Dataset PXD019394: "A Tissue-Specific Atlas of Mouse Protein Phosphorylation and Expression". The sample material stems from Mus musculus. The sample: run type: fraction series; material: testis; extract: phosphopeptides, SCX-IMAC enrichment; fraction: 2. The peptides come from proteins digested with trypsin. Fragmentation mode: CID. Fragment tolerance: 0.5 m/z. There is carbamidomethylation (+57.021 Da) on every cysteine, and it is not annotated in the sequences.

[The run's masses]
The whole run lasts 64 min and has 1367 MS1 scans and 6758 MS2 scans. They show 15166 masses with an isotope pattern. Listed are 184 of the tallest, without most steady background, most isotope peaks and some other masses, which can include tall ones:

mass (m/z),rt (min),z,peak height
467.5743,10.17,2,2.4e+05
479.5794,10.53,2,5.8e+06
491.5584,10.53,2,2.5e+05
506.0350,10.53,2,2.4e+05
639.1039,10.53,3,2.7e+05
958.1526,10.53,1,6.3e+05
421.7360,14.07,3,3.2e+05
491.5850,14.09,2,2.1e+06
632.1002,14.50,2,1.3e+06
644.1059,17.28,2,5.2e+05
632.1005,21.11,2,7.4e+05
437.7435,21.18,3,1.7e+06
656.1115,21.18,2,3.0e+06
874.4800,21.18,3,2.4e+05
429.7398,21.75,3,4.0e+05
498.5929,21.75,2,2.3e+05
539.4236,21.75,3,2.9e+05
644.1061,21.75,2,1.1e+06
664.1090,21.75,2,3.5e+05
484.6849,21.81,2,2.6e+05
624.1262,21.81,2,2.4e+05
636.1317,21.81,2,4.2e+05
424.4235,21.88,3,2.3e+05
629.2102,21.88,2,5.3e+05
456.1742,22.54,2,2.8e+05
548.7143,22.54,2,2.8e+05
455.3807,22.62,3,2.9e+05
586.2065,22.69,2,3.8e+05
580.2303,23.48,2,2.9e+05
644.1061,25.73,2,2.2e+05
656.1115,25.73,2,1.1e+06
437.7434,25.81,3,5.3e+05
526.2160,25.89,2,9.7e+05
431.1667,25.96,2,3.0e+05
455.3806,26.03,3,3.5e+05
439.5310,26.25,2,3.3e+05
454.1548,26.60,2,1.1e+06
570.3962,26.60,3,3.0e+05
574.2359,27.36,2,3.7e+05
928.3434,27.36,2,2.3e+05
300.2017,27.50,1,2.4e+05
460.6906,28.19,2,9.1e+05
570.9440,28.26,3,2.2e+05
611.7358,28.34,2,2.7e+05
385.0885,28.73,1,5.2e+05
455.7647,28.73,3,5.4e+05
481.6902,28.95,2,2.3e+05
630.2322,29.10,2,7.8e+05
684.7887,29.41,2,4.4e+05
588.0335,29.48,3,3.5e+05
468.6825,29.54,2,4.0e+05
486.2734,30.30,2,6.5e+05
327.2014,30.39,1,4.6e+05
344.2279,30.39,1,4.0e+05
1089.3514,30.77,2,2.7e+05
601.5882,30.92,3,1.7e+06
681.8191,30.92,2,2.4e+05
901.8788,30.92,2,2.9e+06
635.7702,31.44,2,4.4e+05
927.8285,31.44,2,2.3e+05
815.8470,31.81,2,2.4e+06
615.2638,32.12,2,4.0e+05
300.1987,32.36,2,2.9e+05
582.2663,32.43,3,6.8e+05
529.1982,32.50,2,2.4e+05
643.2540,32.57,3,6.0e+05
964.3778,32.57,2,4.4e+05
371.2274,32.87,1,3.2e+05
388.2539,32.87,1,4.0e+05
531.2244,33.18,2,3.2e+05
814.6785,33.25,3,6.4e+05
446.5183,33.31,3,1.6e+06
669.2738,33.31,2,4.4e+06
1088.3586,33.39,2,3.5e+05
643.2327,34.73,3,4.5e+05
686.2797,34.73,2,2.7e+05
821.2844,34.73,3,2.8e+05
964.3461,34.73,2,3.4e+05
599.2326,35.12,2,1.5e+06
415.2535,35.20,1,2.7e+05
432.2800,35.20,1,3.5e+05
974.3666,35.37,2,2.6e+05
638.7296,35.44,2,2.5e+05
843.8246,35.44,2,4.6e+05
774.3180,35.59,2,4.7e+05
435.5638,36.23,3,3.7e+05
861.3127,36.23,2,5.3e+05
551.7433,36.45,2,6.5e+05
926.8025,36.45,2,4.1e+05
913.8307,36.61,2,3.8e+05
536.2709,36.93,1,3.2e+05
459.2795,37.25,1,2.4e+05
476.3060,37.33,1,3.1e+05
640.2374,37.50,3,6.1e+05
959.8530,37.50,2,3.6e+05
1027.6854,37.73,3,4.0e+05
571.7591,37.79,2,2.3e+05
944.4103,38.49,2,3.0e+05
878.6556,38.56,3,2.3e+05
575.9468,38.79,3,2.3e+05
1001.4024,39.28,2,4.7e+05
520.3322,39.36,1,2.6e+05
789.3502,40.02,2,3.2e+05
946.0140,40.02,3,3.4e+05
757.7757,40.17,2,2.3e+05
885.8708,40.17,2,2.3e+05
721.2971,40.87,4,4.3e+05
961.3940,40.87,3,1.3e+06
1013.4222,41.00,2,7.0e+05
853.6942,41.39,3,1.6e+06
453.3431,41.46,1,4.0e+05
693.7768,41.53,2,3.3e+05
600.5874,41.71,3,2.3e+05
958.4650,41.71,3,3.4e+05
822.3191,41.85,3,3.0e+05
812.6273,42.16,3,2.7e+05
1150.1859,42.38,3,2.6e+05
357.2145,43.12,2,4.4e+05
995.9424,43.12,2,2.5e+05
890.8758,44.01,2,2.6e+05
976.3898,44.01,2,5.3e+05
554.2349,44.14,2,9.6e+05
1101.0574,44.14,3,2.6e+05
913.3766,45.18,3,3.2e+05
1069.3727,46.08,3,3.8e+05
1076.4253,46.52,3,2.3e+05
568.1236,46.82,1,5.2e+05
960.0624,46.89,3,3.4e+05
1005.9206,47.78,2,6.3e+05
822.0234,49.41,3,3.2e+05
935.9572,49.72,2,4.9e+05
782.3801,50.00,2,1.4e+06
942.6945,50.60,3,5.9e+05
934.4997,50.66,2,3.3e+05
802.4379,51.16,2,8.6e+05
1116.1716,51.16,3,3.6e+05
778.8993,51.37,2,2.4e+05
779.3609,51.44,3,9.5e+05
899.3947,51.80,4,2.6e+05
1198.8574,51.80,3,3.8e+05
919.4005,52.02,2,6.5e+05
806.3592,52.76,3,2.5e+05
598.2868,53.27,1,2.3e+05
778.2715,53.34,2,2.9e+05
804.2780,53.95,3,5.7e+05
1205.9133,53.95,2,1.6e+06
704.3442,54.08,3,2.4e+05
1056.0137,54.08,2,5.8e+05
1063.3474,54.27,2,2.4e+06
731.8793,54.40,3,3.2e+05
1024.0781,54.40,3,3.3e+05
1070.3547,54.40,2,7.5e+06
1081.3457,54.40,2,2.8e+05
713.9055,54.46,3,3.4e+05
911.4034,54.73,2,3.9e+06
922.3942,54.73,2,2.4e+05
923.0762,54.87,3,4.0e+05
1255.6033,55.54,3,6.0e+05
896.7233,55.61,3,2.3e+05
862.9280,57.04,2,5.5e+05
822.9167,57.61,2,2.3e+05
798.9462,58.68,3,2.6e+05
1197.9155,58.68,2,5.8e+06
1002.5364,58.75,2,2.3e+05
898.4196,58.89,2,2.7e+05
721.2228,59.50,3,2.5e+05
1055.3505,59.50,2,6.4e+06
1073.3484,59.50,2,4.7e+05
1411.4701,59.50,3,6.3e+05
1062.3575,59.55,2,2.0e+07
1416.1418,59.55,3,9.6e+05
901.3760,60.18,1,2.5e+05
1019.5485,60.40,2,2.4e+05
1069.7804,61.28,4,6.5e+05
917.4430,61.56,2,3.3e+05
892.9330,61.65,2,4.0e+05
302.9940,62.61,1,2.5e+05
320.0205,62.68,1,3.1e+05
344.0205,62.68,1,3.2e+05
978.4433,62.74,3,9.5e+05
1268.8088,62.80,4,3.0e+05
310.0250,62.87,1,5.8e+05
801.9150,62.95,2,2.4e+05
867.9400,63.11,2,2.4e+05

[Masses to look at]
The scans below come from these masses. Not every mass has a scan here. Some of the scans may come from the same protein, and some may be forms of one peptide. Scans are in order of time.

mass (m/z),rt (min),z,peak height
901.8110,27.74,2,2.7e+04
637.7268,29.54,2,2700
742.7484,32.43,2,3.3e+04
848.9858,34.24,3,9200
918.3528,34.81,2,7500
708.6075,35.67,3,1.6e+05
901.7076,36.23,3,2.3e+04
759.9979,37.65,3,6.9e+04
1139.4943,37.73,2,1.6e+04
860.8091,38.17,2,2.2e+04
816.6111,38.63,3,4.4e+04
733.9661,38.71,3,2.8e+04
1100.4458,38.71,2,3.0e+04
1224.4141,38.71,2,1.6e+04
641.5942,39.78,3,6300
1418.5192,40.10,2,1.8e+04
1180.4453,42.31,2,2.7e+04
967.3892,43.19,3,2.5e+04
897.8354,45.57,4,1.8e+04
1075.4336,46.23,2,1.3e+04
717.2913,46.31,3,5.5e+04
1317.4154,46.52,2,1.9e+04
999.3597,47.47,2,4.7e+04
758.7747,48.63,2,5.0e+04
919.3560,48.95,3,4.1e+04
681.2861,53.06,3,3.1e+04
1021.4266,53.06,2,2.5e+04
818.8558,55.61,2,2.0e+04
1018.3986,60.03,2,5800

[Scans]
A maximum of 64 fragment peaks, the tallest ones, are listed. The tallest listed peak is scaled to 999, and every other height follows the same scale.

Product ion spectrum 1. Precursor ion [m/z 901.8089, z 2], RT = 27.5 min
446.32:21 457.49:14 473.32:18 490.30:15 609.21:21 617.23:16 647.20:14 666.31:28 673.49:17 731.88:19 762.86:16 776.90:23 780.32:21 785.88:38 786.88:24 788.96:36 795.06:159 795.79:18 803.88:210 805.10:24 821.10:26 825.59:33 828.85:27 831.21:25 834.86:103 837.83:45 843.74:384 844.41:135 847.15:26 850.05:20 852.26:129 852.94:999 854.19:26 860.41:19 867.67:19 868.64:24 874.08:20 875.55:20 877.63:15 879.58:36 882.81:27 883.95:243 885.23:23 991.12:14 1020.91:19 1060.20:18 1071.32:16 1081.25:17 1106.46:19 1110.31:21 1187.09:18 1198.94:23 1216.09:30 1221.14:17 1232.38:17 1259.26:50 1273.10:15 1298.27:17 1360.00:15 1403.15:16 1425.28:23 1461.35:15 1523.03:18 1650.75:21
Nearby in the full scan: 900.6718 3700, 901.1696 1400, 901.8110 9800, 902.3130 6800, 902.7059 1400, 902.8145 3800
Identified fragments: y4 446.32, y5 +Y 609.21, y6 +G 666.31, y14++ 780.32, y15++ +D 837.83, y15-H3PO4++ 788.96, b13-H3PO4 1259.26, precursor-H3PO4++ 852.94
Best match: GADNDGS(ph)GS(ph)ESGYTTPK (confidence 40%); GADNDGS(ph)GSES(ph)GYTTPK (confidence 35%); GADNDGSGS(ph)ES(ph)GYTTPK (confidence 20%)
Source protein: FMR1-interacting protein NUFIP2 (Nufip2, Q5F2E7)

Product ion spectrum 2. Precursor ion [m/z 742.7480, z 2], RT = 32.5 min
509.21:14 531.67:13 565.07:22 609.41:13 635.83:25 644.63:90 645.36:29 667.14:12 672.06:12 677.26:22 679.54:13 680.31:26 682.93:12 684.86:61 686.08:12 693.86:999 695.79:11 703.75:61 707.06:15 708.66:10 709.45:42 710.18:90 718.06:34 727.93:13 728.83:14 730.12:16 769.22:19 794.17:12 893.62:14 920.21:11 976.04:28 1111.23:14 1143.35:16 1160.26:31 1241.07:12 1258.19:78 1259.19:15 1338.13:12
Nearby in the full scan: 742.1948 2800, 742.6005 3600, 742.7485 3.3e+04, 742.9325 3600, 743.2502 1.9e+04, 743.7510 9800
Identified fragments: y4 565.07, y5 +D 680.31, y7 +S(ph)E 976.04, y9 +S(ph)D 1258.19, y9-H3PO4 1160.26, y10-H2O++ 677.26, b6-H3PO4 707.06, b9-H3PO4 1111.23, precursor-H3PO4++ 693.86, y9 isotope 1259.19
Best match: ILS(ph)DS(ph)EDCEEK (confidence 99%)
Source protein: Bromodomain and WD repeat-containing protein 1 (Brwd1, Q921C3)

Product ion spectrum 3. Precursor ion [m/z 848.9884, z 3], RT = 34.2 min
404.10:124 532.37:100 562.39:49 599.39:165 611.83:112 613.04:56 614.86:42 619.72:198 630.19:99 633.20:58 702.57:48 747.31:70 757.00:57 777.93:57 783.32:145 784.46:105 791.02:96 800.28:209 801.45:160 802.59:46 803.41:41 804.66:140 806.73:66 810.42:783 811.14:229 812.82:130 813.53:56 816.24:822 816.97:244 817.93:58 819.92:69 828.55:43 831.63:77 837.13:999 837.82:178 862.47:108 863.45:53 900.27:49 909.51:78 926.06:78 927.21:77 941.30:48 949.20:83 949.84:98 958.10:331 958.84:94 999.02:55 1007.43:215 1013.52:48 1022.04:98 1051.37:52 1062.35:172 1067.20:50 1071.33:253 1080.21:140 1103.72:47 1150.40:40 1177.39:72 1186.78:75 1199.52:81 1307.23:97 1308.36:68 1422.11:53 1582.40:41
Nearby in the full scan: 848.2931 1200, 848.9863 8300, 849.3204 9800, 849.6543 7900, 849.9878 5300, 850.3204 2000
Identified fragments: y3 +TQR 404.10, y4 +Q 532.37, y5 +T 633.20, y6 +N 747.31, y7 +D 862.47, y9++ +CT 562.39, y10++ +D 619.72, y13++ +S(ph)DV 810.42, y17++ 1051.37, y18++ +G 1080.21, b7 630.19, b8 +T(ph) 811.14, b9 +D 926.06, b12 +S(ph)DV 1307.23, b14 +DC 1582.40, b18++ 1007.43, y15-H3PO4++ 909.51, y15-H2O++ 949.20, b19-H2O++ 1062.35, y15++ or b18-H3PO4++ 958.10, precursor-H3PO4+++ 816.24, y7 isotope 863.45, b12 isotope 1308.36
Best match: ASDLGSVT(ph)DS(ph)DVDCTDNTQTQR (confidence 60%); ASDLGS(ph)VTDS(ph)DVDCTDNTQTQR (confidence 20%); ASDLGSVTDS(ph)DVDCT(ph)DNTQTQR (confidence 5%)
Source protein: Bromodomain and WD repeat-containing protein 1 (Brwd1, Q921C3)

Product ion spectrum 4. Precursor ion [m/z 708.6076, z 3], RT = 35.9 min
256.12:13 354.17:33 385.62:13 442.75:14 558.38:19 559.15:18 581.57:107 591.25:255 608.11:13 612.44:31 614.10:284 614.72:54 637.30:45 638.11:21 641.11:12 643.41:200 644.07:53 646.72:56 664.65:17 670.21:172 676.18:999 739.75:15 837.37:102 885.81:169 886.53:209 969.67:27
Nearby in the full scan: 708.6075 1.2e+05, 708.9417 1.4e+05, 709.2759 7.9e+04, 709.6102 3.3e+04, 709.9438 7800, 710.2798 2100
Identified fragments: y14++ 837.37, y15++ +P 885.81, y15+++ 591.25, y16++ +S(ph) 969.67, y16+++ 646.72, b3 +DAS(ph) 354.17, y16-H3PO4+++ 614.10, b3-H3PO4 256.12, precursor-H3PO4+++ 676.18
Best match: DAS(ph)PPGS(ph)EPEIDRSS(ph)AIR (confidence 45%); DAS(ph)PPGS(ph)EPEIDRS(ph)SAIR (confidence 40%)
Source protein: Ott protein (Ott, Q62012)

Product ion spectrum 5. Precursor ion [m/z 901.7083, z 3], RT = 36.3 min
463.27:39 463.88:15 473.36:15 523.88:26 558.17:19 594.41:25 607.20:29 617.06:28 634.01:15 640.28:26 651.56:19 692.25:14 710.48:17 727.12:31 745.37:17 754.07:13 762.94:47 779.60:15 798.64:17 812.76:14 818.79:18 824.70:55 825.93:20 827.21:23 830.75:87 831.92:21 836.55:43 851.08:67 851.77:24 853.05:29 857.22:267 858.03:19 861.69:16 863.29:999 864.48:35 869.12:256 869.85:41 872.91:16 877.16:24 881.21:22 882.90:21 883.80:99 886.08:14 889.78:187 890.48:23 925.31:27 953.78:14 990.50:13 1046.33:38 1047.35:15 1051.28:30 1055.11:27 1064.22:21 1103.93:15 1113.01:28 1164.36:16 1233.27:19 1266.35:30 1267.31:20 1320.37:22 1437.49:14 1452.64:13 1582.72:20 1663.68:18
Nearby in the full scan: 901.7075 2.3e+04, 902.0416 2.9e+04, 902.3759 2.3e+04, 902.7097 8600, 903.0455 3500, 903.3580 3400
Identified fragments: y5 640.28, y8 +PTS 925.31, y8++ 463.27, y11 +SSS(ph) 1266.35, y21++ 1113.01, b10 1051.28, b14 1437.49, b15++ +S 762.94, b12-H2O++ 617.06, b13-H2O 1320.37, b17++ or b18-H3PO4++ 889.78, precursor-H3PO4+++ 869.12, y11 isotope 1267.31
Best match: LPTS(ph)PSGSEDLSSVSSS(ph)PTSS(ph)PKTK (confidence 35%); LPTS(ph)PSGSEDLSSVS(ph)SSPTSS(ph)PKTK (confidence 15%); LPTS(ph)PSGSEDLSSVSS(ph)SPTSS(ph)PKTK (confidence 10%); LPTS(ph)PSGSEDLSS(ph)VSSSPTSS(ph)PKTK (confidence 10%)
Source protein: KAT8 regulatory NSL complex subunit 3 (Kansl3, A2RSY1), if the peptide is right

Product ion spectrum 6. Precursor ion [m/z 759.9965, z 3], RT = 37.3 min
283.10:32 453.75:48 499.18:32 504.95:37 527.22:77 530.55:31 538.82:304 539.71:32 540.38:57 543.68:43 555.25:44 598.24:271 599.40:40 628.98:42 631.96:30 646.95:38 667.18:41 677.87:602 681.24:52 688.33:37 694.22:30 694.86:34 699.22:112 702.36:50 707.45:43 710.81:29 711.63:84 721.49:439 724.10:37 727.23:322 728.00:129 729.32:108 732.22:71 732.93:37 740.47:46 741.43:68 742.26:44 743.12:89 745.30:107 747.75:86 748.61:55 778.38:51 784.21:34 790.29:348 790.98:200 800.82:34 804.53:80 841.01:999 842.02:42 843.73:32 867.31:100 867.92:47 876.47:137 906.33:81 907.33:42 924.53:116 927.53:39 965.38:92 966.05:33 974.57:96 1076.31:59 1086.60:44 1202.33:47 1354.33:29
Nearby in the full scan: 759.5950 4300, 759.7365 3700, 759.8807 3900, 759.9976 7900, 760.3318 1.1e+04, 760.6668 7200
Identified fragments: y5 555.25, y9 1076.31, y9++ 538.82, y11++ +PT(ph) 677.87, y13++ +PQ 790.29, y14++ +T 841.01, y15++ +A 876.47, y17++ +PV 974.57, b5 527.22, b6 +A 598.24, b7 +T 699.22, b9 +PQ 924.53, y7-H3PO4 784.21, y13-H3PO4++ 741.43, y15-H2O++ 867.31, y17-H2O++ 965.38, b7-H2O 681.24, b8-H2O 778.38, b9-H2O 906.33, precursor-H3PO4+++ 727.23, b6 isotope 599.40
Best match: VCAPVATPQPT(ph)PPCS(ph)PSPVR (confidence 80%); VCAPVATPQPT(ph)PPCSPS(ph)PVR (confidence 20%)
Source protein: Protein TALPID3 (Talpid3, E9PV87)

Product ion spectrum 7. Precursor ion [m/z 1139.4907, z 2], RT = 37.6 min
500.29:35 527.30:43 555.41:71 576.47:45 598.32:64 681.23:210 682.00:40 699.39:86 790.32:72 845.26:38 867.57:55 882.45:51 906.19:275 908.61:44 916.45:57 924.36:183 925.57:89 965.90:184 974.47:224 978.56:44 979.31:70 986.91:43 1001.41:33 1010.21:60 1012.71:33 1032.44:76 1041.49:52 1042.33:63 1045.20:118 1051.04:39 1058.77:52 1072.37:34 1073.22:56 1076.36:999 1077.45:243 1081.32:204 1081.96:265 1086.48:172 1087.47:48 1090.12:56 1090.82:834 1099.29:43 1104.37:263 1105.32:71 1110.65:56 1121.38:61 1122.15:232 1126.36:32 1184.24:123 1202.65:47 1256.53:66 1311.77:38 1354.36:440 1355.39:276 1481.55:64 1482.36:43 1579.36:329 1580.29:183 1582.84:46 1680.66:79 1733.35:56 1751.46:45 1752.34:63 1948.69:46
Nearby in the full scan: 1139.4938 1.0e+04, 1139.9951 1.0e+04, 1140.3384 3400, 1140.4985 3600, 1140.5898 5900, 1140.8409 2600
Identified fragments: y5 555.41, y7 +CS(ph) 882.45, y8 +P 979.31, y9 +P 1076.36, y11 +PT(ph) 1354.36, y13 +PQ 1579.36, y13++ 790.32, y14 +T 1680.66, y15 +A 1751.46, y17++ +PV 974.47, y19++ +CA 1090.12, b5 527.30, b6 +A 598.32, b7 +T 699.39, b9 +PQ 924.36, y9-H3PO4 978.56, y11-H3PO4 1256.53, y13-H3PO4 1481.55, b7-H2O 681.23, b9-H2O 906.19, b11-H3PO4 1104.37, b11-H2O 1184.24, precursor-H3PO4++ 1090.82, y9 isotope 1077.45, b11-H3PO4 isotope 1105.32, y11 isotope 1355.39, y13 isotope 1580.29
Best match: VCAPVATPQPT(ph)PPCS(ph)PSPVR (confidence 80%); VCAPVATPQPT(ph)PPCSPS(ph)PVR (confidence 15%); VCAPVATPQPTPPCS(ph)PS(ph)PVR (confidence 5%)
Source protein: Protein TALPID3 (Talpid3, E9PV87)

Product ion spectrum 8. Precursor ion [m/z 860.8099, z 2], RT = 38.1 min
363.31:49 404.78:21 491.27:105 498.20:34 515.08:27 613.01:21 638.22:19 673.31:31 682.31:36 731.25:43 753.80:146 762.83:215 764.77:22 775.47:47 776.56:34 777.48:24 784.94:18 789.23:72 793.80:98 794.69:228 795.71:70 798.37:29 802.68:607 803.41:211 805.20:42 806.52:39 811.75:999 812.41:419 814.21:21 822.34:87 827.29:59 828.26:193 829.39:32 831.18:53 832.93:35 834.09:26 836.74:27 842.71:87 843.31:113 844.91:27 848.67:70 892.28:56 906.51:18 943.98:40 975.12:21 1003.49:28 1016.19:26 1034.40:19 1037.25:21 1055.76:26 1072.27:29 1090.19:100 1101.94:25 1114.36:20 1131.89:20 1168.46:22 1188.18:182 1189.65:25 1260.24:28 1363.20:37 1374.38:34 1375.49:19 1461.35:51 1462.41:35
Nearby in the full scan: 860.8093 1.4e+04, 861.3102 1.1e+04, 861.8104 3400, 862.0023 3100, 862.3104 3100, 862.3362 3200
Identified fragments: y3 +MGR 363.31, y4 +Q 491.27, y5 +F 638.22, y6 +S(ph) 805.20, y7 +S 892.28, y9 +S(ph)E 1188.18, y11 +SV 1374.38, y9-H3PO4 1090.19, b5-H2O 515.08, b7-H3PO4 731.25, b11-H3PO4 1260.24, precursor-H3PO4++ 811.75, y11 isotope 1375.49
Best match: MQSSVS(ph)ESS(ph)FQMGR (confidence 60%); MQSS(ph)VSESS(ph)FQMGR (confidence 20%); MQSSVS(ph)ES(ph)SFQMGR (confidence 10%); MQS(ph)SVSESS(ph)FQMGR (confidence 5%)
Source protein: Synaptopodin-2 (Synpo2, Q91YE8)

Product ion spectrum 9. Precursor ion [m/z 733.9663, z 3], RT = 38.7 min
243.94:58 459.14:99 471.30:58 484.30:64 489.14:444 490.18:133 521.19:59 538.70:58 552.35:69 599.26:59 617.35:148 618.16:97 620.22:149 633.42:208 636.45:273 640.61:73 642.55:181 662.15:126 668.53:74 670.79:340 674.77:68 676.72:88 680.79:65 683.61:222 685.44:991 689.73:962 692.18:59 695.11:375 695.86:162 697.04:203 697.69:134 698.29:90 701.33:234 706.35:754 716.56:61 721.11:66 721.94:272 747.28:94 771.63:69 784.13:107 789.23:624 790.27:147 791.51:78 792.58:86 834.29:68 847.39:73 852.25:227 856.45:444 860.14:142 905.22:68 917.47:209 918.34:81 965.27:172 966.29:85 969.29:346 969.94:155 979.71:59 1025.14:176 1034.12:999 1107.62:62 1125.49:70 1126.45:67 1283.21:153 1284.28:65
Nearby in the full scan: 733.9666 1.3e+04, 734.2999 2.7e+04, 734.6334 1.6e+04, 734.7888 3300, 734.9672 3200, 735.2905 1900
Identified fragments: y4 489.14, y5 +K 617.35, y7 +GD 789.23, y9 +GA 917.47, y9++ 459.14, y11++ +SA 538.70, y13++ +LC 674.77, b5 521.19, b6 +V 620.22, b7 +T 721.11, b8 +M 852.25, b9 +L 965.27, b10 +C 1125.49, b12++ +SA 642.55, b13++ +G 670.79, b14++ +A 706.35, b16++ +GD 792.58, b17++ +K 856.45, b19++ +PE 969.29, b20++ +E 1034.12, y5-H2O 599.26, b8-H2O 834.29, b12-H2O++ 633.42, b17-H2O++ 847.39, b13-H2O++ or b13-NH3++ 662.15, b14-H2O++ or b14-NH3++ 697.69, y4 isotope 490.18, y7 isotope 790.27, y9 isotope 918.34, b9 isotope 966.29
Best match: SCSGEVTMLCSAGAGDKPEED (confidence 99%)
Source protein: PWWP domain-containing DNA repair factor 3A (Pwwp3a, Q6DID5)

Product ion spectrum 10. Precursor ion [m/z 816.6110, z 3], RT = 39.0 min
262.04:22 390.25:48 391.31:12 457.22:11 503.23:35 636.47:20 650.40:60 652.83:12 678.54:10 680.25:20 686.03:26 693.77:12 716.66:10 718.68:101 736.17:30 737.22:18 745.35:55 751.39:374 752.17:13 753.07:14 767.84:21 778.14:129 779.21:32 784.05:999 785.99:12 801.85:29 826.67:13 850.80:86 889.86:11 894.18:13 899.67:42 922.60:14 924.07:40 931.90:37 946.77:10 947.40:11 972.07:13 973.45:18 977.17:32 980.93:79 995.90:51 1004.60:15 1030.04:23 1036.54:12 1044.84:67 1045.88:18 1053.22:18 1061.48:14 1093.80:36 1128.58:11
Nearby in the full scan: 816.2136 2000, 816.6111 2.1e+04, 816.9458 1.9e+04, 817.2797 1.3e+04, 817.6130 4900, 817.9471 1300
Identified fragments: y2 +SR 262.04, y4 +LQ 503.23, y5 +F 650.40, y12++ 736.17, b8 977.17, b13++ 778.14, b15++ +DE 899.67, b17++ +FL 1030.04, b15-H3PO4++ 850.80, b16-H3PO4++ 924.07, b17-H3PO4++ 980.93, precursor-H3PO4+++ 784.05
Best match: SRVNS(ph)S(ph)GES(ph)GGES(ph)DEFLQSR (confidence 85%)
Source protein: Eukaryotic translation initiation factor 5B (Eif5b, Q05D44)

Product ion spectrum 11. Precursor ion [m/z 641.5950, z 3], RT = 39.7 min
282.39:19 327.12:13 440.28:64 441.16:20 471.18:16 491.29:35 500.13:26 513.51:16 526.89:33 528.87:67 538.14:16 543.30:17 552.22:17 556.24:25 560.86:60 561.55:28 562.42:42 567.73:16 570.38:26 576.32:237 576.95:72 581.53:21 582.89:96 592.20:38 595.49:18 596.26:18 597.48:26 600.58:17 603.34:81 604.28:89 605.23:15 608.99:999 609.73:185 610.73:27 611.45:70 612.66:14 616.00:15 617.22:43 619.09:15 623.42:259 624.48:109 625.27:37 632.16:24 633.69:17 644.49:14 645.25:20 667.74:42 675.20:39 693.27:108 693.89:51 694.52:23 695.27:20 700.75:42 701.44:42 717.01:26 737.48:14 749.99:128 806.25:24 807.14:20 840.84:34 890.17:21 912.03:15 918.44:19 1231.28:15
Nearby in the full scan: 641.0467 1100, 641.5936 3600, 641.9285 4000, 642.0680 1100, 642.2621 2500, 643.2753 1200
Identified fragments: nothing assigned
Best match: no peptide assigned

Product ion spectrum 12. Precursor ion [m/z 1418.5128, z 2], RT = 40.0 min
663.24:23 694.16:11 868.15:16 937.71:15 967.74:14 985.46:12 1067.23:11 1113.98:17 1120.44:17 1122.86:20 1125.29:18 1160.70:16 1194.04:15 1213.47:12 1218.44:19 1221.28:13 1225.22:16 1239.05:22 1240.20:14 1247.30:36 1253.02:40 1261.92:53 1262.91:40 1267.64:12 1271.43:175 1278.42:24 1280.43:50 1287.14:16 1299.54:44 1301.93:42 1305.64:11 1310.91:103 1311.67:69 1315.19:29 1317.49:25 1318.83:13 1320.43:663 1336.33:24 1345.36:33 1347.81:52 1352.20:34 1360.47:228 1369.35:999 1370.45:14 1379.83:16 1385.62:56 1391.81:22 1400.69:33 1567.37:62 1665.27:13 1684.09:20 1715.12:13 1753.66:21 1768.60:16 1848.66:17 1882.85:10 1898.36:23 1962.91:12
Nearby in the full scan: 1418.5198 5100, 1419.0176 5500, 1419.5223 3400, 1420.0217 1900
Identified fragments: y6 663.24, y11 1317.49, y21++ 1310.91, b15 1898.36, b22++ 1345.36, y11-H2O 1299.54, y15-H3PO4 1753.66, y21-H3PO4++ 1261.92, y21-H2O++ 1301.93, b10-H3PO4 1125.29, precursor-H3PO4++ 1369.35
Best match: SQSEEQS(ph)EAS(ph)S(ph)EHLEQFTQSAEK (confidence 25%); SQS(ph)EEQSEAS(ph)S(ph)EHLEQFTQSAEK (confidence 15%); SQS(ph)EEQS(ph)EASS(ph)EHLEQFTQSAEK (confidence 5%); SQSEEQS(ph)EAS(ph)SEHLEQFTQS(ph)AEK (confidence 5%)
Source protein: Soluble lamin-associated protein of 75 kDa (Fam169a, Q5XG69), if the peptide is right

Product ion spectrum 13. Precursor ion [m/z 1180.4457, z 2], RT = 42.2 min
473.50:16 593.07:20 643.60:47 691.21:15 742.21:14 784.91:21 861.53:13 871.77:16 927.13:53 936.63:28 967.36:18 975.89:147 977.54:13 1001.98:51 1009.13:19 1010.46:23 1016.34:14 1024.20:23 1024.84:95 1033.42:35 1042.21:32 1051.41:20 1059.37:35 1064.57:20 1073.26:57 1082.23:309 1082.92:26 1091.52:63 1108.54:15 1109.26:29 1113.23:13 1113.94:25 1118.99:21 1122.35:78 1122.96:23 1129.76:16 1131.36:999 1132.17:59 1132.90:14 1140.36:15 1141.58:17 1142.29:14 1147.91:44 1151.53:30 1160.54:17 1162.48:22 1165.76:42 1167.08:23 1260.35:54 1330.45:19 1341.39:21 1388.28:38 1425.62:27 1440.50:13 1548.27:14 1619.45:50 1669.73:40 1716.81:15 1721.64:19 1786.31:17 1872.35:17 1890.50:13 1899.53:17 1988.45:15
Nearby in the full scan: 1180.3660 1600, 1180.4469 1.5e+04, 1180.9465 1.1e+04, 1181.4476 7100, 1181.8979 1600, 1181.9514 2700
Identified fragments: y15 1669.73, y18++ +PS(ph)D 1024.84, b18 1988.45, y17-H3PO4++ 927.13, y18-H3PO4++ 975.89, y19-H3PO4++ 1059.37, b6-H3PO4 593.07, b10-H3PO4 1001.98, b10-H2O 1082.23, b10-NH3 1082.92, b15-H3PO4 1619.45, b18-H3PO4 1890.50
Best match: SGS(ph)PS(ph)DNS(ph)GAEEMEVSLAKPK (confidence 60%); SGS(ph)PS(ph)DNSGAEEMEVS(ph)LAKPK (confidence 20%)
Source protein: RAC-alpha serine/threonine-protein kinase (Akt1, P31750), if the peptide is right

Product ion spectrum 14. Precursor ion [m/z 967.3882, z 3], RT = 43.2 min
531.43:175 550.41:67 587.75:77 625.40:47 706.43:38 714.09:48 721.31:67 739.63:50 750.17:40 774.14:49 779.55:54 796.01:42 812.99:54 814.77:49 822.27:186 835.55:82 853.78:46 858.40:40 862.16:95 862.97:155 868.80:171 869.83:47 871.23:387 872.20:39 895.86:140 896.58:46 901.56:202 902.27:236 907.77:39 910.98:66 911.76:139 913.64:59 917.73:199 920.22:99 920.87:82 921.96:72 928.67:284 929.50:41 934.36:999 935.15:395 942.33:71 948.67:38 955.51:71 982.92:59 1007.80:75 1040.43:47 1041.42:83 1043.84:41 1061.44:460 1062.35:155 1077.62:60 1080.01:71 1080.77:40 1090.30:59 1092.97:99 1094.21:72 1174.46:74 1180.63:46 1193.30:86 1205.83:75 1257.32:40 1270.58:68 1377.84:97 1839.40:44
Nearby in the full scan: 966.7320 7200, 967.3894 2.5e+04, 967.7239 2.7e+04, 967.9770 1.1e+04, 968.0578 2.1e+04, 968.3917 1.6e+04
Identified fragments: y6 721.31, y7 +N 835.55, y9 +PE 1061.44, y9++ 531.43, y25+++ 948.67, b25++ 1377.84, b7-H2O 625.40, b9-H2O 779.55, b16-H3PO4++ 814.77, b17-H3PO4++ 871.23, b20-H3PO4++ 1041.42, b18-H3PO4++ or b17++ 920.22, precursor-H3PO4+++ 934.36, y9 isotope 1062.35
Best match: GGNNRGSPGALS(ph)S(ph)DS(ph)ELPENPYSQVK (confidence 60%); GGNNRGS(ph)PGALS(ph)S(ph)DSELPENPYSQVK (confidence 5%)
Source protein: Cingulin (Cgn, P59242), if the peptide is right

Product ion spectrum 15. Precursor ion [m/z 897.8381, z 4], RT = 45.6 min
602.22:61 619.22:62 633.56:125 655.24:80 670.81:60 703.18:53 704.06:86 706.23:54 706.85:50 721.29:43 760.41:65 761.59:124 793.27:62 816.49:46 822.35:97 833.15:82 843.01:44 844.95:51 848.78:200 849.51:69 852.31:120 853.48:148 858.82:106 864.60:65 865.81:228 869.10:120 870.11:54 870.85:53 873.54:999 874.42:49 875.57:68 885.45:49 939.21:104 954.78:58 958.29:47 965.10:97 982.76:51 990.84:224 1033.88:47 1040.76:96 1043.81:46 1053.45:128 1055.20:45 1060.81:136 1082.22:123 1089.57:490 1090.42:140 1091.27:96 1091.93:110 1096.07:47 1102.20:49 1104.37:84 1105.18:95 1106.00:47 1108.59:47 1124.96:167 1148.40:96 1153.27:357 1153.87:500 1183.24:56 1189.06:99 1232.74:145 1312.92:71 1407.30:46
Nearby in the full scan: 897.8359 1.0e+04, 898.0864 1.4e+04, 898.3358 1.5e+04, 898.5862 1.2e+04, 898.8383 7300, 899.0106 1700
Identified fragments: y11 1407.30, y12++ +D 761.59, y15++ +PEE 939.21, y17++ +DK 1060.81, y18++ +G 1089.57, y20++ +GA 1153.87, y22++ +SA 1232.74, b9 965.10, y20-H3PO4++ 1104.37, y22-H3PO4++ 1183.24, b21-H2O++ 1082.22, y11++ or b7-NH3 704.06, y19++ or b10 1124.96, y21++ or b23++ 1189.06, precursor-H3PO4++++ 873.54
Best match: SCSGEVTMLCSAGAGDKPEEDPVS(ph)S(ph)EES(ph)TGFK (confidence 50%); SCSGEVTMLCSAGAGDKPEEDPVS(ph)S(ph)EEST(ph)GFK (confidence 30%); SCSGEVTMLCSAGAGDKPEEDPVSS(ph)EES(ph)T(ph)GFK (confidence 10%); SCSGEVTMLCSAGAGDKPEEDPVS(ph)SEES(ph)T(ph)GFK (confidence 10%)
Source protein: PWWP domain-containing DNA repair factor 3A (Pwwp3a, Q6DID5)

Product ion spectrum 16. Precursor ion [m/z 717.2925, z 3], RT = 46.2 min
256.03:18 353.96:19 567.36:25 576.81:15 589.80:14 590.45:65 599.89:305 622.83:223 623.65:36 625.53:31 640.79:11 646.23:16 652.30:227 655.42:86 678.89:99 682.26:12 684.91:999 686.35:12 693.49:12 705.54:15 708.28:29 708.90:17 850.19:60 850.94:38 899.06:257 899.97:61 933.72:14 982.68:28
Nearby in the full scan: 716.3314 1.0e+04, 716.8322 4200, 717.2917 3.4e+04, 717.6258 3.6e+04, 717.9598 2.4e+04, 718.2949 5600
Identified fragments: y10++ 625.53, y15++ 899.06, y15+++ 599.89, y16++ +S(ph) 982.68, y16+++ 655.42, y16-H3PO4+++ 622.83, precursor-H3PO4+++ 684.91
Best match: DAS(ph)PPGS(ph)EPEIDRLS(ph)AIR (confidence 90%)
Source protein: a variant or close relative of Ott protein (Ott, Q62012)

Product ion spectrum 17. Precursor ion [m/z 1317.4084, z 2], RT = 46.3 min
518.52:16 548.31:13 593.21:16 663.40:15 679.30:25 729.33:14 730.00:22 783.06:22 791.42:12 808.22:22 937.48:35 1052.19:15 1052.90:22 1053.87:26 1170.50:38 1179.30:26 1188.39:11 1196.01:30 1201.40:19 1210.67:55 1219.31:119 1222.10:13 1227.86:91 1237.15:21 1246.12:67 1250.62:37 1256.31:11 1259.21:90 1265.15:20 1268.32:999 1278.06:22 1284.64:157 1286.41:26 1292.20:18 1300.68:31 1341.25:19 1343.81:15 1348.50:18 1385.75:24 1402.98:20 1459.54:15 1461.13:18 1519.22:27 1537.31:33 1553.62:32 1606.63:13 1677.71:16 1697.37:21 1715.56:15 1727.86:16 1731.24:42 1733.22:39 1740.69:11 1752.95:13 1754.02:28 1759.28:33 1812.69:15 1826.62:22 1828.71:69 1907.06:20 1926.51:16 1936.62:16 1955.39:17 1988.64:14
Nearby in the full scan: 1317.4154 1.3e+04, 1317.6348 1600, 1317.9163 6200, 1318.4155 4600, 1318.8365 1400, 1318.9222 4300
Identified fragments: y4 548.31, y5 +M 679.30, y6 +E 808.22, y7 +E 937.48, y18++ 1196.01, b11 1286.41, b14 +S(ph)ED 1697.37, b15 +E 1826.62, y10-H3PO4 1250.62, y14-H3PO4 1828.71, y16-H3PO4++ 1053.87, b11-H3PO4 1188.39, b17-H3PO4 1988.64, precursor-H3PO4++ 1268.32
Best match: TAAGEYDS(ph)DS(ph)ES(ph)EDEEMMEIR (confidence 90%)
Source protein: GTP-binding protein 4 (Gtpbp4, Q99ME9)

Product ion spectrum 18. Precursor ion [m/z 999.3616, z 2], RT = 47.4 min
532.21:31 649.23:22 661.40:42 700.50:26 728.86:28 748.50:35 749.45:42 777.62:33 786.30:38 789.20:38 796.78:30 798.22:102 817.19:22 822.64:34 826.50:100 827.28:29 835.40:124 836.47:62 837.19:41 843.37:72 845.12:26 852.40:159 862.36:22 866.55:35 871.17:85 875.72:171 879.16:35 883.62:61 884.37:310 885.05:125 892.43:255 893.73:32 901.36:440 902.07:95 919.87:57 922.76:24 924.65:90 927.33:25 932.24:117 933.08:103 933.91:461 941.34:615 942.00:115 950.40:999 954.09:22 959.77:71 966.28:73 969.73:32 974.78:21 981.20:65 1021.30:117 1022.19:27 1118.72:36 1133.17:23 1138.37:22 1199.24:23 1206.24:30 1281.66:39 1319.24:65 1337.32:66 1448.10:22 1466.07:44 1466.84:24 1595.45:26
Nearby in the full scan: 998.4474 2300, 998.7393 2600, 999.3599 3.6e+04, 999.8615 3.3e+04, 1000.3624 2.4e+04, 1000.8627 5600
Identified fragments: y5 532.21, y6 +E 661.40, b9 1206.24, b10 +M 1337.32, b12 +EE 1595.45, b12++ 798.22, b14++ +GD 884.37, b15++ +V 933.91, b8-H3PO4 1021.30, b14-H3PO4++ 835.40, b15-H3PO4++ 885.05, precursor-H3PO4++ 950.40, b8-H3PO4 isotope 1022.19
Best match: ASS(ph)RRS(ph)S(ph)FSMEEGDVL (confidence 20%); AS(ph)S(ph)RRSS(ph)FSMEEGDVL (confidence 20%); AS(ph)SRRS(ph)S(ph)FSMEEGDVL (confidence 10%); ASS(ph)RRS(ph)SFS(ph)MEEGDVL (confidence 10%)
Source protein: Transcription factor EB (Tfeb, Q9R210), if the peptide is right

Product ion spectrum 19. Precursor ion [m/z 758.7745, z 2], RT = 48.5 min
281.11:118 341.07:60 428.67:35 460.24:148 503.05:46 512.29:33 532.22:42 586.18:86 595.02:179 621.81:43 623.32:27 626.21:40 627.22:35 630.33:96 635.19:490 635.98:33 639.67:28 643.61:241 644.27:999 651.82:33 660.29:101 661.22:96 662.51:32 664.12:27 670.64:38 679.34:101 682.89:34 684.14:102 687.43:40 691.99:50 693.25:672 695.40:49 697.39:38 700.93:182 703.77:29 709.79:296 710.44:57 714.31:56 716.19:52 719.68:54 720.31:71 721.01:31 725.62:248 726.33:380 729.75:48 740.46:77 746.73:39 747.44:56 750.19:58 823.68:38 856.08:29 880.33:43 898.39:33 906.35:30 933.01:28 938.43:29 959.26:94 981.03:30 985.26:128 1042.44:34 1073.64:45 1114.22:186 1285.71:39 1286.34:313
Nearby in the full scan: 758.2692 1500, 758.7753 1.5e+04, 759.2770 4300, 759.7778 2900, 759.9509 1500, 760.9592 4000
Identified fragments: y5 532.22, y6 +E 661.22, y8 +S(ph)M 959.26, b6 856.08, b7 +E 985.26, b8 +E 1114.22, b9++ +G 586.18, b10 +D 1286.34, b10++ 643.61, b11++ +V 693.25, b4-H3PO4 460.24, b5-H3PO4 627.22, b11-H3PO4++ 644.27, b11-H2O++ 684.14, precursor-H3PO4++ 709.79
Best match: RS(ph)SFS(ph)MEEGDVL (confidence 55%); RSS(ph)FS(ph)MEEGDVL (confidence 40%)
Source protein: Transcription factor EB (Tfeb, Q9R210)

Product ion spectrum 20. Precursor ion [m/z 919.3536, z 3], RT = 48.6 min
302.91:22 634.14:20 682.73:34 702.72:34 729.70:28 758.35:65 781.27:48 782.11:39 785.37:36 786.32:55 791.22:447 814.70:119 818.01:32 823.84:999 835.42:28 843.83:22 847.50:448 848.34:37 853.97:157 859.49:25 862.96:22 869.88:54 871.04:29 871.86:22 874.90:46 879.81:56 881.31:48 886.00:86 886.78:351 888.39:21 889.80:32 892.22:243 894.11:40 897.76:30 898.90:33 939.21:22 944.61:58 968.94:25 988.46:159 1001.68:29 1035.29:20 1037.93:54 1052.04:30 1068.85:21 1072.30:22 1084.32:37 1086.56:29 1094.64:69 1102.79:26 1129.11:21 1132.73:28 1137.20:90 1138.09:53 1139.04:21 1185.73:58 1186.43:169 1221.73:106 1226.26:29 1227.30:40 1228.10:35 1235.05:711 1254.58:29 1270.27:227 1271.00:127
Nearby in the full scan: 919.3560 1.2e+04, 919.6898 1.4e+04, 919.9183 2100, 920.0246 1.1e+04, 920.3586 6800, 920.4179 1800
Identified fragments: y12++ 786.32, y16++ 988.46, y17++ +V 1037.93, y18++ +L 1094.64, y20++ +PS 1186.43, y21++ +P 1235.05, y21+++ 823.84, y22++ +A 1270.27, y22+++ 847.50, b8 781.27, b11 +SFA 1086.56, b12 +V 1185.73, y22-H3PO4++ 1221.73, y22-H3PO4+++ 814.70, b13-H3PO4 1254.58, y21-H3PO4+++ or y20+++ 791.22, precursor-H3PO4+++ 886.78
Best match: SEAPPSLVSFAVS(ph)S(ph)EGT(ph)EHGEDQR (confidence 90%)
Source protein: Synaptopodin-2 (Synpo2, Q91YE8)

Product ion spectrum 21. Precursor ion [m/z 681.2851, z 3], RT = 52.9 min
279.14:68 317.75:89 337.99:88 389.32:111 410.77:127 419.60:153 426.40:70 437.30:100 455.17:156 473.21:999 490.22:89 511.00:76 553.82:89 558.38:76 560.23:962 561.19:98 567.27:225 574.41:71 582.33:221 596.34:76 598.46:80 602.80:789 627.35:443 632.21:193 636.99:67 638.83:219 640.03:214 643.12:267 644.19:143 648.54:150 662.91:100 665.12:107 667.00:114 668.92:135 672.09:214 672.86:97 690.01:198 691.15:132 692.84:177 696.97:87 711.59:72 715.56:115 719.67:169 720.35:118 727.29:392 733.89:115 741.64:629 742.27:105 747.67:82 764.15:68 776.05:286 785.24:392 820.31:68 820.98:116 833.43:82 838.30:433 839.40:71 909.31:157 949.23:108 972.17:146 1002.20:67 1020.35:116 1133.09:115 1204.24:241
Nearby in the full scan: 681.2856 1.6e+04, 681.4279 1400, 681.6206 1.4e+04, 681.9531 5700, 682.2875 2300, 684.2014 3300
Identified fragments: y4 473.21, y5 +S 560.23, y7 +FM 838.30, y7++ 419.60, y8 +A 909.31, b9 1020.35, b10++ +L 567.27, b11++ +A 602.80, b13++ +FM 741.64, b14++ +S 785.24, y7-H2O 820.31, b7-H3PO4 764.15, b9-H2O 1002.20, b10-H2O++ 558.38, b11-H3PO4++ 553.82, b12-H3PO4++ 627.35, b13-H3PO4++ 692.84, y4-H2O or y8++ 455.17, precursor-H3PO4+++ 648.54, y5 isotope 561.19, y7 isotope 839.40
Best match: S(ph)QSQAS(ph)LTGLAFMSPSNR (confidence 35%); S(ph)QS(ph)QASLTGLAFMSPSNR (confidence 20%); SQS(ph)QAS(ph)LTGLAFMSPSNR (confidence 15%); S(ph)QSQASLT(ph)GLAFMSPSNR (confidence 15%)
Source protein: Cingulin (Cgn, P59242)

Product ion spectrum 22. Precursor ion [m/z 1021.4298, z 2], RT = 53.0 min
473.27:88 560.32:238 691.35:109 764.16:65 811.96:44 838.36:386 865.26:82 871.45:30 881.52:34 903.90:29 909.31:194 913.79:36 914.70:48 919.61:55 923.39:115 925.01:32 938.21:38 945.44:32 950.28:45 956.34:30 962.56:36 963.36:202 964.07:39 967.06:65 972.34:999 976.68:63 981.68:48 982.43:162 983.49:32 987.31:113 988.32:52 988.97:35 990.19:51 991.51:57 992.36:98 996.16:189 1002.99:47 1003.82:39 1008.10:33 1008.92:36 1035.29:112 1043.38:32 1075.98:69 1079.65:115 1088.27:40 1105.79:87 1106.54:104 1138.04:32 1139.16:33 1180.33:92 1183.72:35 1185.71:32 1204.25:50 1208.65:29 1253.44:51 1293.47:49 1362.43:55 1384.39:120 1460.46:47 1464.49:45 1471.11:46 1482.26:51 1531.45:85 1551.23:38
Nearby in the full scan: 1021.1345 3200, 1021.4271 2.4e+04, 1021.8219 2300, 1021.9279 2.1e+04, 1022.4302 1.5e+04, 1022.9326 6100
Identified fragments: y4 473.27, y5 +S 560.32, y6 +M 691.35, y7 +F 838.36, y8 +A 909.31, y10 +GL 1079.65, b8 963.36, b8-H2O 945.44, b11-H3PO4 1106.54, b12-H3PO4 1253.44, b13-H2O 1464.49, a9 992.36, b8-H3PO4 or y16-H3PO4++ 865.26, precursor-H3PO4++ 972.34
Best match: SQS(ph)QAS(ph)LTGLAFMSPSNR (confidence 45%); S(ph)QSQAS(ph)LTGLAFMSPSNR (confidence 45%); S(ph)QS(ph)QASLTGLAFMSPSNR (confidence 5%)
Source protein: Cingulin (Cgn, P59242)

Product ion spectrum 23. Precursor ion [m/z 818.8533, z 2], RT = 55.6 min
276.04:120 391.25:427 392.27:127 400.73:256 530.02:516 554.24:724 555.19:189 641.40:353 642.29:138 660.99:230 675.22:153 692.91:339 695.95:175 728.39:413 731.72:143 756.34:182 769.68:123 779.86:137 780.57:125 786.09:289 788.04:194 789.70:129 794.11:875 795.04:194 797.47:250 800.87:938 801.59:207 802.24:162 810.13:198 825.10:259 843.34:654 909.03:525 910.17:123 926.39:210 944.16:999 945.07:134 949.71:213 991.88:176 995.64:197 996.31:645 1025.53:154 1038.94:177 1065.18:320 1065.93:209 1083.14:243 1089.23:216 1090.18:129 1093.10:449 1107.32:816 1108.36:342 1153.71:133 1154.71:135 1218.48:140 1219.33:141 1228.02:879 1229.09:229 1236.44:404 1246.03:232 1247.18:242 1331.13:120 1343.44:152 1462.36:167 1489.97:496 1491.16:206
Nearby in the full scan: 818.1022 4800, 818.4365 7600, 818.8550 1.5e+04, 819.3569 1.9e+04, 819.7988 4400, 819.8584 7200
Identified fragments: y2 +EK 276.04, y3 +D 391.25, y5 +SY 641.40, y6 +S 728.39, y7 +D 843.34, y8 +T 944.16, y9 +Y 1107.32, y10 +E 1236.44, y12 +LL 1462.36, y12++ 731.72, b4 530.02, b5 +Y 692.91, b6 +T 794.11, b7 +D 909.03, b8 +S 996.31, y9-H2O 1089.23, y10-NH3 1219.33, b11-H2O 1343.44, y4 or y9++ 554.24, b5-H2O or y11++ 675.22, a10 or y10-H2O 1218.48, y3 isotope 392.27, y5 isotope 642.29, b6 isotope 795.04, b7 isotope 910.17, y8 isotope 945.07, y9-H2O isotope 1090.18, y9 isotope 1108.36
Best match: (carb)-MLLEYTDSSYDEK (confidence 90%)
Source protein: Glutathione S-transferase Mu 1 (Gstm1, P10649)

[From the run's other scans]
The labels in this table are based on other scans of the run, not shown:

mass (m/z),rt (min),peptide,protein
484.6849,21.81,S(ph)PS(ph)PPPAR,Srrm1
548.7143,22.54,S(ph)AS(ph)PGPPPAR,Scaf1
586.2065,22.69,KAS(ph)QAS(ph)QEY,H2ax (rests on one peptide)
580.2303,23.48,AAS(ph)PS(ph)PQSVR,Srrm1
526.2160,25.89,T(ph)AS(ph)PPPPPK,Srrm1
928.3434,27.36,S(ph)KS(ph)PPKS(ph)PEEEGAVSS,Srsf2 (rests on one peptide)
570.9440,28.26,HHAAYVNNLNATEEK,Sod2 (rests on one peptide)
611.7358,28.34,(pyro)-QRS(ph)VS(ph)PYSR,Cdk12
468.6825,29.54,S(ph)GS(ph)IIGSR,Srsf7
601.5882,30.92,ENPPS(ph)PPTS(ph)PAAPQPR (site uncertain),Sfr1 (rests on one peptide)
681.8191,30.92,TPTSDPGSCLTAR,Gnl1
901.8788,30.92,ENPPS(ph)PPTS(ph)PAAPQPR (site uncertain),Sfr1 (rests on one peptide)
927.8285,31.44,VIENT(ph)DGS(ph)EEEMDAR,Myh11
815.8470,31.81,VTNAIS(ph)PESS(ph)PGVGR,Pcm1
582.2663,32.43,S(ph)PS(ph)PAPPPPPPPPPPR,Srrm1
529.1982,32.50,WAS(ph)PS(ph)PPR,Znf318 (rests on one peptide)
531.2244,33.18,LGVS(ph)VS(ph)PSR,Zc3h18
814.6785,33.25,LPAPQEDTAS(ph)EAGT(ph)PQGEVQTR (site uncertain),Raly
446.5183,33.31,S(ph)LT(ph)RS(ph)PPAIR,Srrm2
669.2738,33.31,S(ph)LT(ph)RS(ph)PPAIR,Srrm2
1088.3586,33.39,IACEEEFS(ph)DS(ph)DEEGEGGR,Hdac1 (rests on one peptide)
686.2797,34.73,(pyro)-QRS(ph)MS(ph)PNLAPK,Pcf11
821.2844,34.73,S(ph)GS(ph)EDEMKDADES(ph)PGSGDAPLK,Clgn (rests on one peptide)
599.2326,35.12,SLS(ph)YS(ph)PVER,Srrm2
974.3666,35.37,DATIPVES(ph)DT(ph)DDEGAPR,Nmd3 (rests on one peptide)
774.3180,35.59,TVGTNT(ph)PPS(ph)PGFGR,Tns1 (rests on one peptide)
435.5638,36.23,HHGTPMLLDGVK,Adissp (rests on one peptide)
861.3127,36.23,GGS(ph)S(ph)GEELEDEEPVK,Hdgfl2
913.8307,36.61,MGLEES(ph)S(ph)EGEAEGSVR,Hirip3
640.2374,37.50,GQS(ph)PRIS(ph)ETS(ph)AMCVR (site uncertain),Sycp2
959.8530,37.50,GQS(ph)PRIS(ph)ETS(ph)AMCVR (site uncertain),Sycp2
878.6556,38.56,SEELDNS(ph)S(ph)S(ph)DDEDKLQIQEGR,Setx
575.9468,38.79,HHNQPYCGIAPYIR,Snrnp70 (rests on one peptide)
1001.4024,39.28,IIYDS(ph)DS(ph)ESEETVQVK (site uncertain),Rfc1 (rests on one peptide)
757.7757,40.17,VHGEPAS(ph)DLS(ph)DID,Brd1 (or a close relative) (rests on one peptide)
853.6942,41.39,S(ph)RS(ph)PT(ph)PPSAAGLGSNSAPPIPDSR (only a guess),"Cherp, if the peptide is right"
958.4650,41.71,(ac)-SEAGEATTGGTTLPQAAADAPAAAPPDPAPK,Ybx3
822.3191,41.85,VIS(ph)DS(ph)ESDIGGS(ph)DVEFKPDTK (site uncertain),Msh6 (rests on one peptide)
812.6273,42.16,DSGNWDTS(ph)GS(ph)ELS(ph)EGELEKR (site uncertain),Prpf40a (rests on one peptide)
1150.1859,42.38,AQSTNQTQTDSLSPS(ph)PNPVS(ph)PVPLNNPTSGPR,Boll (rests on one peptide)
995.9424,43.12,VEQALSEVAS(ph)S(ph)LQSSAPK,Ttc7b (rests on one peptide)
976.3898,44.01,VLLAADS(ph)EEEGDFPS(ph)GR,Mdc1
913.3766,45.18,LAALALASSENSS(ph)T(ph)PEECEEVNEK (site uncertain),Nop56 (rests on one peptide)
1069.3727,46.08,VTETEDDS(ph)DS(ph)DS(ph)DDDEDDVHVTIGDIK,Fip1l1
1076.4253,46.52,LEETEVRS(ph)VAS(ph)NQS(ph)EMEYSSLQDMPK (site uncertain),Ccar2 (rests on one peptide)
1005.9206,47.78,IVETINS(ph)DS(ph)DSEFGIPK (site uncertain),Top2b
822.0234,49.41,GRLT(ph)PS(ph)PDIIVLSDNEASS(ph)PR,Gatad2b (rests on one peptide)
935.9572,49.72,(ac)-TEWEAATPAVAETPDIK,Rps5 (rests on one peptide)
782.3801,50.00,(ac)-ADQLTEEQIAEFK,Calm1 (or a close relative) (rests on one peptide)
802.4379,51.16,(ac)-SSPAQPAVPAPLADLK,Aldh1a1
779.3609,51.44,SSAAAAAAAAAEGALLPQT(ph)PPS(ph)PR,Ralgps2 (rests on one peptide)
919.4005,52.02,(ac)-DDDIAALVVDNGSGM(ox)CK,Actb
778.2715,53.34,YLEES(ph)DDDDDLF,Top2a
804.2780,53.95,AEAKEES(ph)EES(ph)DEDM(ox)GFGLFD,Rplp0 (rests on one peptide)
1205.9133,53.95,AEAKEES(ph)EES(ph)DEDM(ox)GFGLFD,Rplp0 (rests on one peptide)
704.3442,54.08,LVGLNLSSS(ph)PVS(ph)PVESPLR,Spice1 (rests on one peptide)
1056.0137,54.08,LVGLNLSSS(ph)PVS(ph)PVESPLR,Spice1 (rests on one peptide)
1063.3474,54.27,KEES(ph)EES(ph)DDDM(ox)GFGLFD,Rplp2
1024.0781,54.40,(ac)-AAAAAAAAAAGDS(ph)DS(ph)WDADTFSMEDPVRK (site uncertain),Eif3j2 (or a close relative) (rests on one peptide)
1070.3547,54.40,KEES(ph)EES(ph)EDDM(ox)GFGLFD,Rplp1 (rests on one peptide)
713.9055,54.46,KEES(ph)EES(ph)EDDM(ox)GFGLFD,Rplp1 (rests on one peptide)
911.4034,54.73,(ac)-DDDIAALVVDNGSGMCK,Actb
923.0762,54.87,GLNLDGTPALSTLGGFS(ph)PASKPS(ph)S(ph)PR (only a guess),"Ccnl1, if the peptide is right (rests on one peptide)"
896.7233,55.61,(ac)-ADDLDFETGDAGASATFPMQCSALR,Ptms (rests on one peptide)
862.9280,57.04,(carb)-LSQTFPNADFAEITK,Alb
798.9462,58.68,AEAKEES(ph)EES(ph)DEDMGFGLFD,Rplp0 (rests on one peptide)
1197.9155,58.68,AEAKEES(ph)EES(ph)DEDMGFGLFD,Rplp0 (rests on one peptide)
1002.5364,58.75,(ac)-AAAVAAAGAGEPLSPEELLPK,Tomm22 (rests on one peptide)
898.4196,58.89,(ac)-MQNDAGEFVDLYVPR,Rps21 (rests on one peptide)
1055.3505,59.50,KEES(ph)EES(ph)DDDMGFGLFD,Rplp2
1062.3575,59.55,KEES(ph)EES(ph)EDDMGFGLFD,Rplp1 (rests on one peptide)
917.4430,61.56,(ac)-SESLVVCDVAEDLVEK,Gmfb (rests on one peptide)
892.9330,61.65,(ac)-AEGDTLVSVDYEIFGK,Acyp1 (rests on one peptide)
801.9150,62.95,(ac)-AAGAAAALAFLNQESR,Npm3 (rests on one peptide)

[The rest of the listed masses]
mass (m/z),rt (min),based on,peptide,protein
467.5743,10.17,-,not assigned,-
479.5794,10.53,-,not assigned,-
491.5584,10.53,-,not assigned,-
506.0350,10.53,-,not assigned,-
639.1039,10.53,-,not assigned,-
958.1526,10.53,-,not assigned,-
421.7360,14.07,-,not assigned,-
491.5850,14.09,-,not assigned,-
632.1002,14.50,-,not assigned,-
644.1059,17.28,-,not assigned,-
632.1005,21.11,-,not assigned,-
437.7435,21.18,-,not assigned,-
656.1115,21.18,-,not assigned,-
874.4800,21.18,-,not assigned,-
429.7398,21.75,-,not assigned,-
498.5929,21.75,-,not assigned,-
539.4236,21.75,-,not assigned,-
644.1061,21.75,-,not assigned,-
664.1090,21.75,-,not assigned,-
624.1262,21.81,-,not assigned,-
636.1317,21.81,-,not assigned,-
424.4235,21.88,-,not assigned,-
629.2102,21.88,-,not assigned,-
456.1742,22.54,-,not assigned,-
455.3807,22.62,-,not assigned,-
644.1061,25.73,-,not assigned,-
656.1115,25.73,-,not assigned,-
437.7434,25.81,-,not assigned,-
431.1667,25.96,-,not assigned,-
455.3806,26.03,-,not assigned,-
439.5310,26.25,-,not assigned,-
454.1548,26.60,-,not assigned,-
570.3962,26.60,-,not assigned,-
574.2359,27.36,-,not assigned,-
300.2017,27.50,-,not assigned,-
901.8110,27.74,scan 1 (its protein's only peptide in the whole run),GADNDGS(ph)GS(ph)ESGYTTPK (site uncertain),Nufip2 (rests on one peptide)
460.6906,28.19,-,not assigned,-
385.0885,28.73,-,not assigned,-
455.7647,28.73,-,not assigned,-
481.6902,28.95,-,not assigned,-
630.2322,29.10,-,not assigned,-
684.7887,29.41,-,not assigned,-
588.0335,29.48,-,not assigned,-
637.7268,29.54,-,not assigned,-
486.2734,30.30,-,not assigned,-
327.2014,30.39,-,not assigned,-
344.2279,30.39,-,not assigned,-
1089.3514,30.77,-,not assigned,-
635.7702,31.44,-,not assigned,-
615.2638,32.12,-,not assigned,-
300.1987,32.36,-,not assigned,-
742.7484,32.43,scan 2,ILS(ph)DS(ph)EDCEEK,Brwd1
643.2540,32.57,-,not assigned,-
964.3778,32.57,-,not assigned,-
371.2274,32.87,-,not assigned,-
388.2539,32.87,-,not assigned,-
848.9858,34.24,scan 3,ASDLGSVT(ph)DS(ph)DVDCTDNTQTQR (site uncertain),Brwd1
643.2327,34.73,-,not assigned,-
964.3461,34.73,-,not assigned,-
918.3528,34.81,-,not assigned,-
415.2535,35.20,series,"likely a PEG-type polymer or detergent, in a series with steps of C2H4O",-
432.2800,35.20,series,"likely a PEG-type polymer or detergent, in a series with steps of C2H4O",-
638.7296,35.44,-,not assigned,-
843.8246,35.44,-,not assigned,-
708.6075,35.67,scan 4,DAS(ph)PPGS(ph)EPEIDRSS(ph)AIR (site uncertain),Ott
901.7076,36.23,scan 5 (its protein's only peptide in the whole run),LPTS(ph)PSGSEDLSSVSSS(ph)PTSS(ph)PKTK (only a guess),"Kansl3, if the peptide is right (rests on one peptide)"
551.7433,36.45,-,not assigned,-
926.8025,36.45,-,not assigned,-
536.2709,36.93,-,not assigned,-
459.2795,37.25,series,"likely a PEG-type polymer or detergent, in a series with steps of C2H4O",-
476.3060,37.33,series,"likely a PEG-type polymer or detergent, in a series with steps of C2H4O",-
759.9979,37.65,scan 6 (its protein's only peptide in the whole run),VCAPVATPQPT(ph)PPCS(ph)PSPVR (site uncertain),Talpid3 (rests on one peptide)
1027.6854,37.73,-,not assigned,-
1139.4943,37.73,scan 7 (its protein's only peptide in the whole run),VCAPVATPQPT(ph)PPCS(ph)PSPVR (site uncertain),Talpid3 (rests on one peptide)
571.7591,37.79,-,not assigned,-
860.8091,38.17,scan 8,MQSSVS(ph)ESS(ph)FQMGR (site uncertain),Synpo2
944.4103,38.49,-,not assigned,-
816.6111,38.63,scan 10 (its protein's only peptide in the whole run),SRVNS(ph)S(ph)GES(ph)GGES(ph)DEFLQSR,Eif5b (rests on one peptide)
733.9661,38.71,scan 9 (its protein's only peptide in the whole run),SCSGEVTMLCSAGAGDKPEED,Pwwp3a (rests on one peptide)
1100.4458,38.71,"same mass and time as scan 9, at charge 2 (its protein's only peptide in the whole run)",SCSGEVTMLCSAGAGDKPEED,Pwwp3a (rests on one peptide)
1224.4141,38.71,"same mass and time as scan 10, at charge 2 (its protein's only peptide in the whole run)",SRVNS(ph)S(ph)GES(ph)GGES(ph)DEFLQSR,Eif5b (rests on one peptide)
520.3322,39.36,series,"likely a PEG-type polymer or detergent, in a series with steps of C2H4O",-
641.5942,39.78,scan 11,not assigned,-
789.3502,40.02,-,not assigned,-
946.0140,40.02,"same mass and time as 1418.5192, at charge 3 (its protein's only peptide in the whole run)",SQSEEQS(ph)EAS(ph)S(ph)EHLEQFTQSAEK (only a guess),"Fam169a, if the peptide is right (rests on one peptide)"
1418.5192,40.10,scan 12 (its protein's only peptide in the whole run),SQSEEQS(ph)EAS(ph)S(ph)EHLEQFTQSAEK (only a guess),"Fam169a, if the peptide is right (rests on one peptide)"
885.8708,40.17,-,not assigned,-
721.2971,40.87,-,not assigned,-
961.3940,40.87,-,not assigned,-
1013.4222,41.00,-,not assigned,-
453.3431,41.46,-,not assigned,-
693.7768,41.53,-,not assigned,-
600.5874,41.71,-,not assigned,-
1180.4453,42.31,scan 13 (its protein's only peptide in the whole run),SGS(ph)PS(ph)DNS(ph)GAEEMEVSLAKPK (uncertain),"Akt1, if the peptide is right (rests on one peptide)"
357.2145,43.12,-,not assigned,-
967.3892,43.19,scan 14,GGNNRGSPGALS(ph)S(ph)DS(ph)ELPENPYSQVK (uncertain),"Cgn, if the peptide is right"
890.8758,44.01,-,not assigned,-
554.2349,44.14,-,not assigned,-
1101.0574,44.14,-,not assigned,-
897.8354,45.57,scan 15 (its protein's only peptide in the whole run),SCSGEVTMLCSAGAGDKPEEDPVS(ph)S(ph)EES(ph)TGFK (site uncertain),Pwwp3a (rests on one peptide)
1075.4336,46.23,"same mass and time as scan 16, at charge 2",DAS(ph)PPGS(ph)EPEIDRLS(ph)AIR,a variant or close relative of Ott
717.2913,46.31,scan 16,DAS(ph)PPGS(ph)EPEIDRLS(ph)AIR,a variant or close relative of Ott
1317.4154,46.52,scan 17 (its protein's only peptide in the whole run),TAAGEYDS(ph)DS(ph)ES(ph)EDEEMMEIR,Gtpbp4 (rests on one peptide)
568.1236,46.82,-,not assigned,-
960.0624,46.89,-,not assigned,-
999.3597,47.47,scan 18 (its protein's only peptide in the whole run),ASS(ph)RRS(ph)S(ph)FSMEEGDVL (only a guess),"Tfeb, if the peptide is right (rests on one peptide)"
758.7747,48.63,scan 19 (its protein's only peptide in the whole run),RS(ph)SFS(ph)MEEGDVL (site uncertain),Tfeb (rests on one peptide)
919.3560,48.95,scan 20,SEAPPSLVSFAVS(ph)S(ph)EGT(ph)EHGEDQR,Synpo2
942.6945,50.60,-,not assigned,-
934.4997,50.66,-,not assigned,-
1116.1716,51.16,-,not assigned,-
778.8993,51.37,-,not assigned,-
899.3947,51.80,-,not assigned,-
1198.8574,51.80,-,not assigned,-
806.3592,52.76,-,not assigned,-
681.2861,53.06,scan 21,S(ph)QSQAS(ph)LTGLAFMSPSNR (site uncertain),Cgn
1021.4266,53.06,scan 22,SQS(ph)QAS(ph)LTGLAFMSPSNR (site uncertain),Cgn
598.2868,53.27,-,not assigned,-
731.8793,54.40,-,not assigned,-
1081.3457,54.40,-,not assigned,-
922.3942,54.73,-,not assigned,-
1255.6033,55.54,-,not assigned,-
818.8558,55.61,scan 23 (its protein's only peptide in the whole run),(carb)-MLLEYTDSSYDEK,Gstm1 (rests on one peptide)
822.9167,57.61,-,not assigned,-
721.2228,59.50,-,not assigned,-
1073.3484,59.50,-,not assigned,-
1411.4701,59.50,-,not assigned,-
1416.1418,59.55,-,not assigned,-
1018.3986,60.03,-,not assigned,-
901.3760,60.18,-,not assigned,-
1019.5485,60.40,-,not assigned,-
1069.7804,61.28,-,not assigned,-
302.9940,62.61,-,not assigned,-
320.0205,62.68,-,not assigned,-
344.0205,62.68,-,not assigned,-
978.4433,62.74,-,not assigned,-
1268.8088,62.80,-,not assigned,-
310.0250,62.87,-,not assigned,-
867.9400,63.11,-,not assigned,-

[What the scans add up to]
- Scans 2 and 3: 2 peptides of Bromodomain and WD repeat-containing protein 1 (Brwd1, Q921C3). These scans cover residues 1808-1818 and 2144-2165 of its 2304 residues.
- Scans 4 and 16: 2 peptides of Ott protein (Ott, Q62012) or of its close relatives.
- Scans 8 and 20: 2 peptides of Synaptopodin-2 (Synpo2, Q91YE8). These scans cover residues 307-330 and 538-551 of its 1087 residues.
- Scans 9 and 15: 2 peptides of PWWP domain-containing DNA repair factor 3A (Pwwp3a, Q6DID5). These scans cover residues 322-353 of its 682 residues.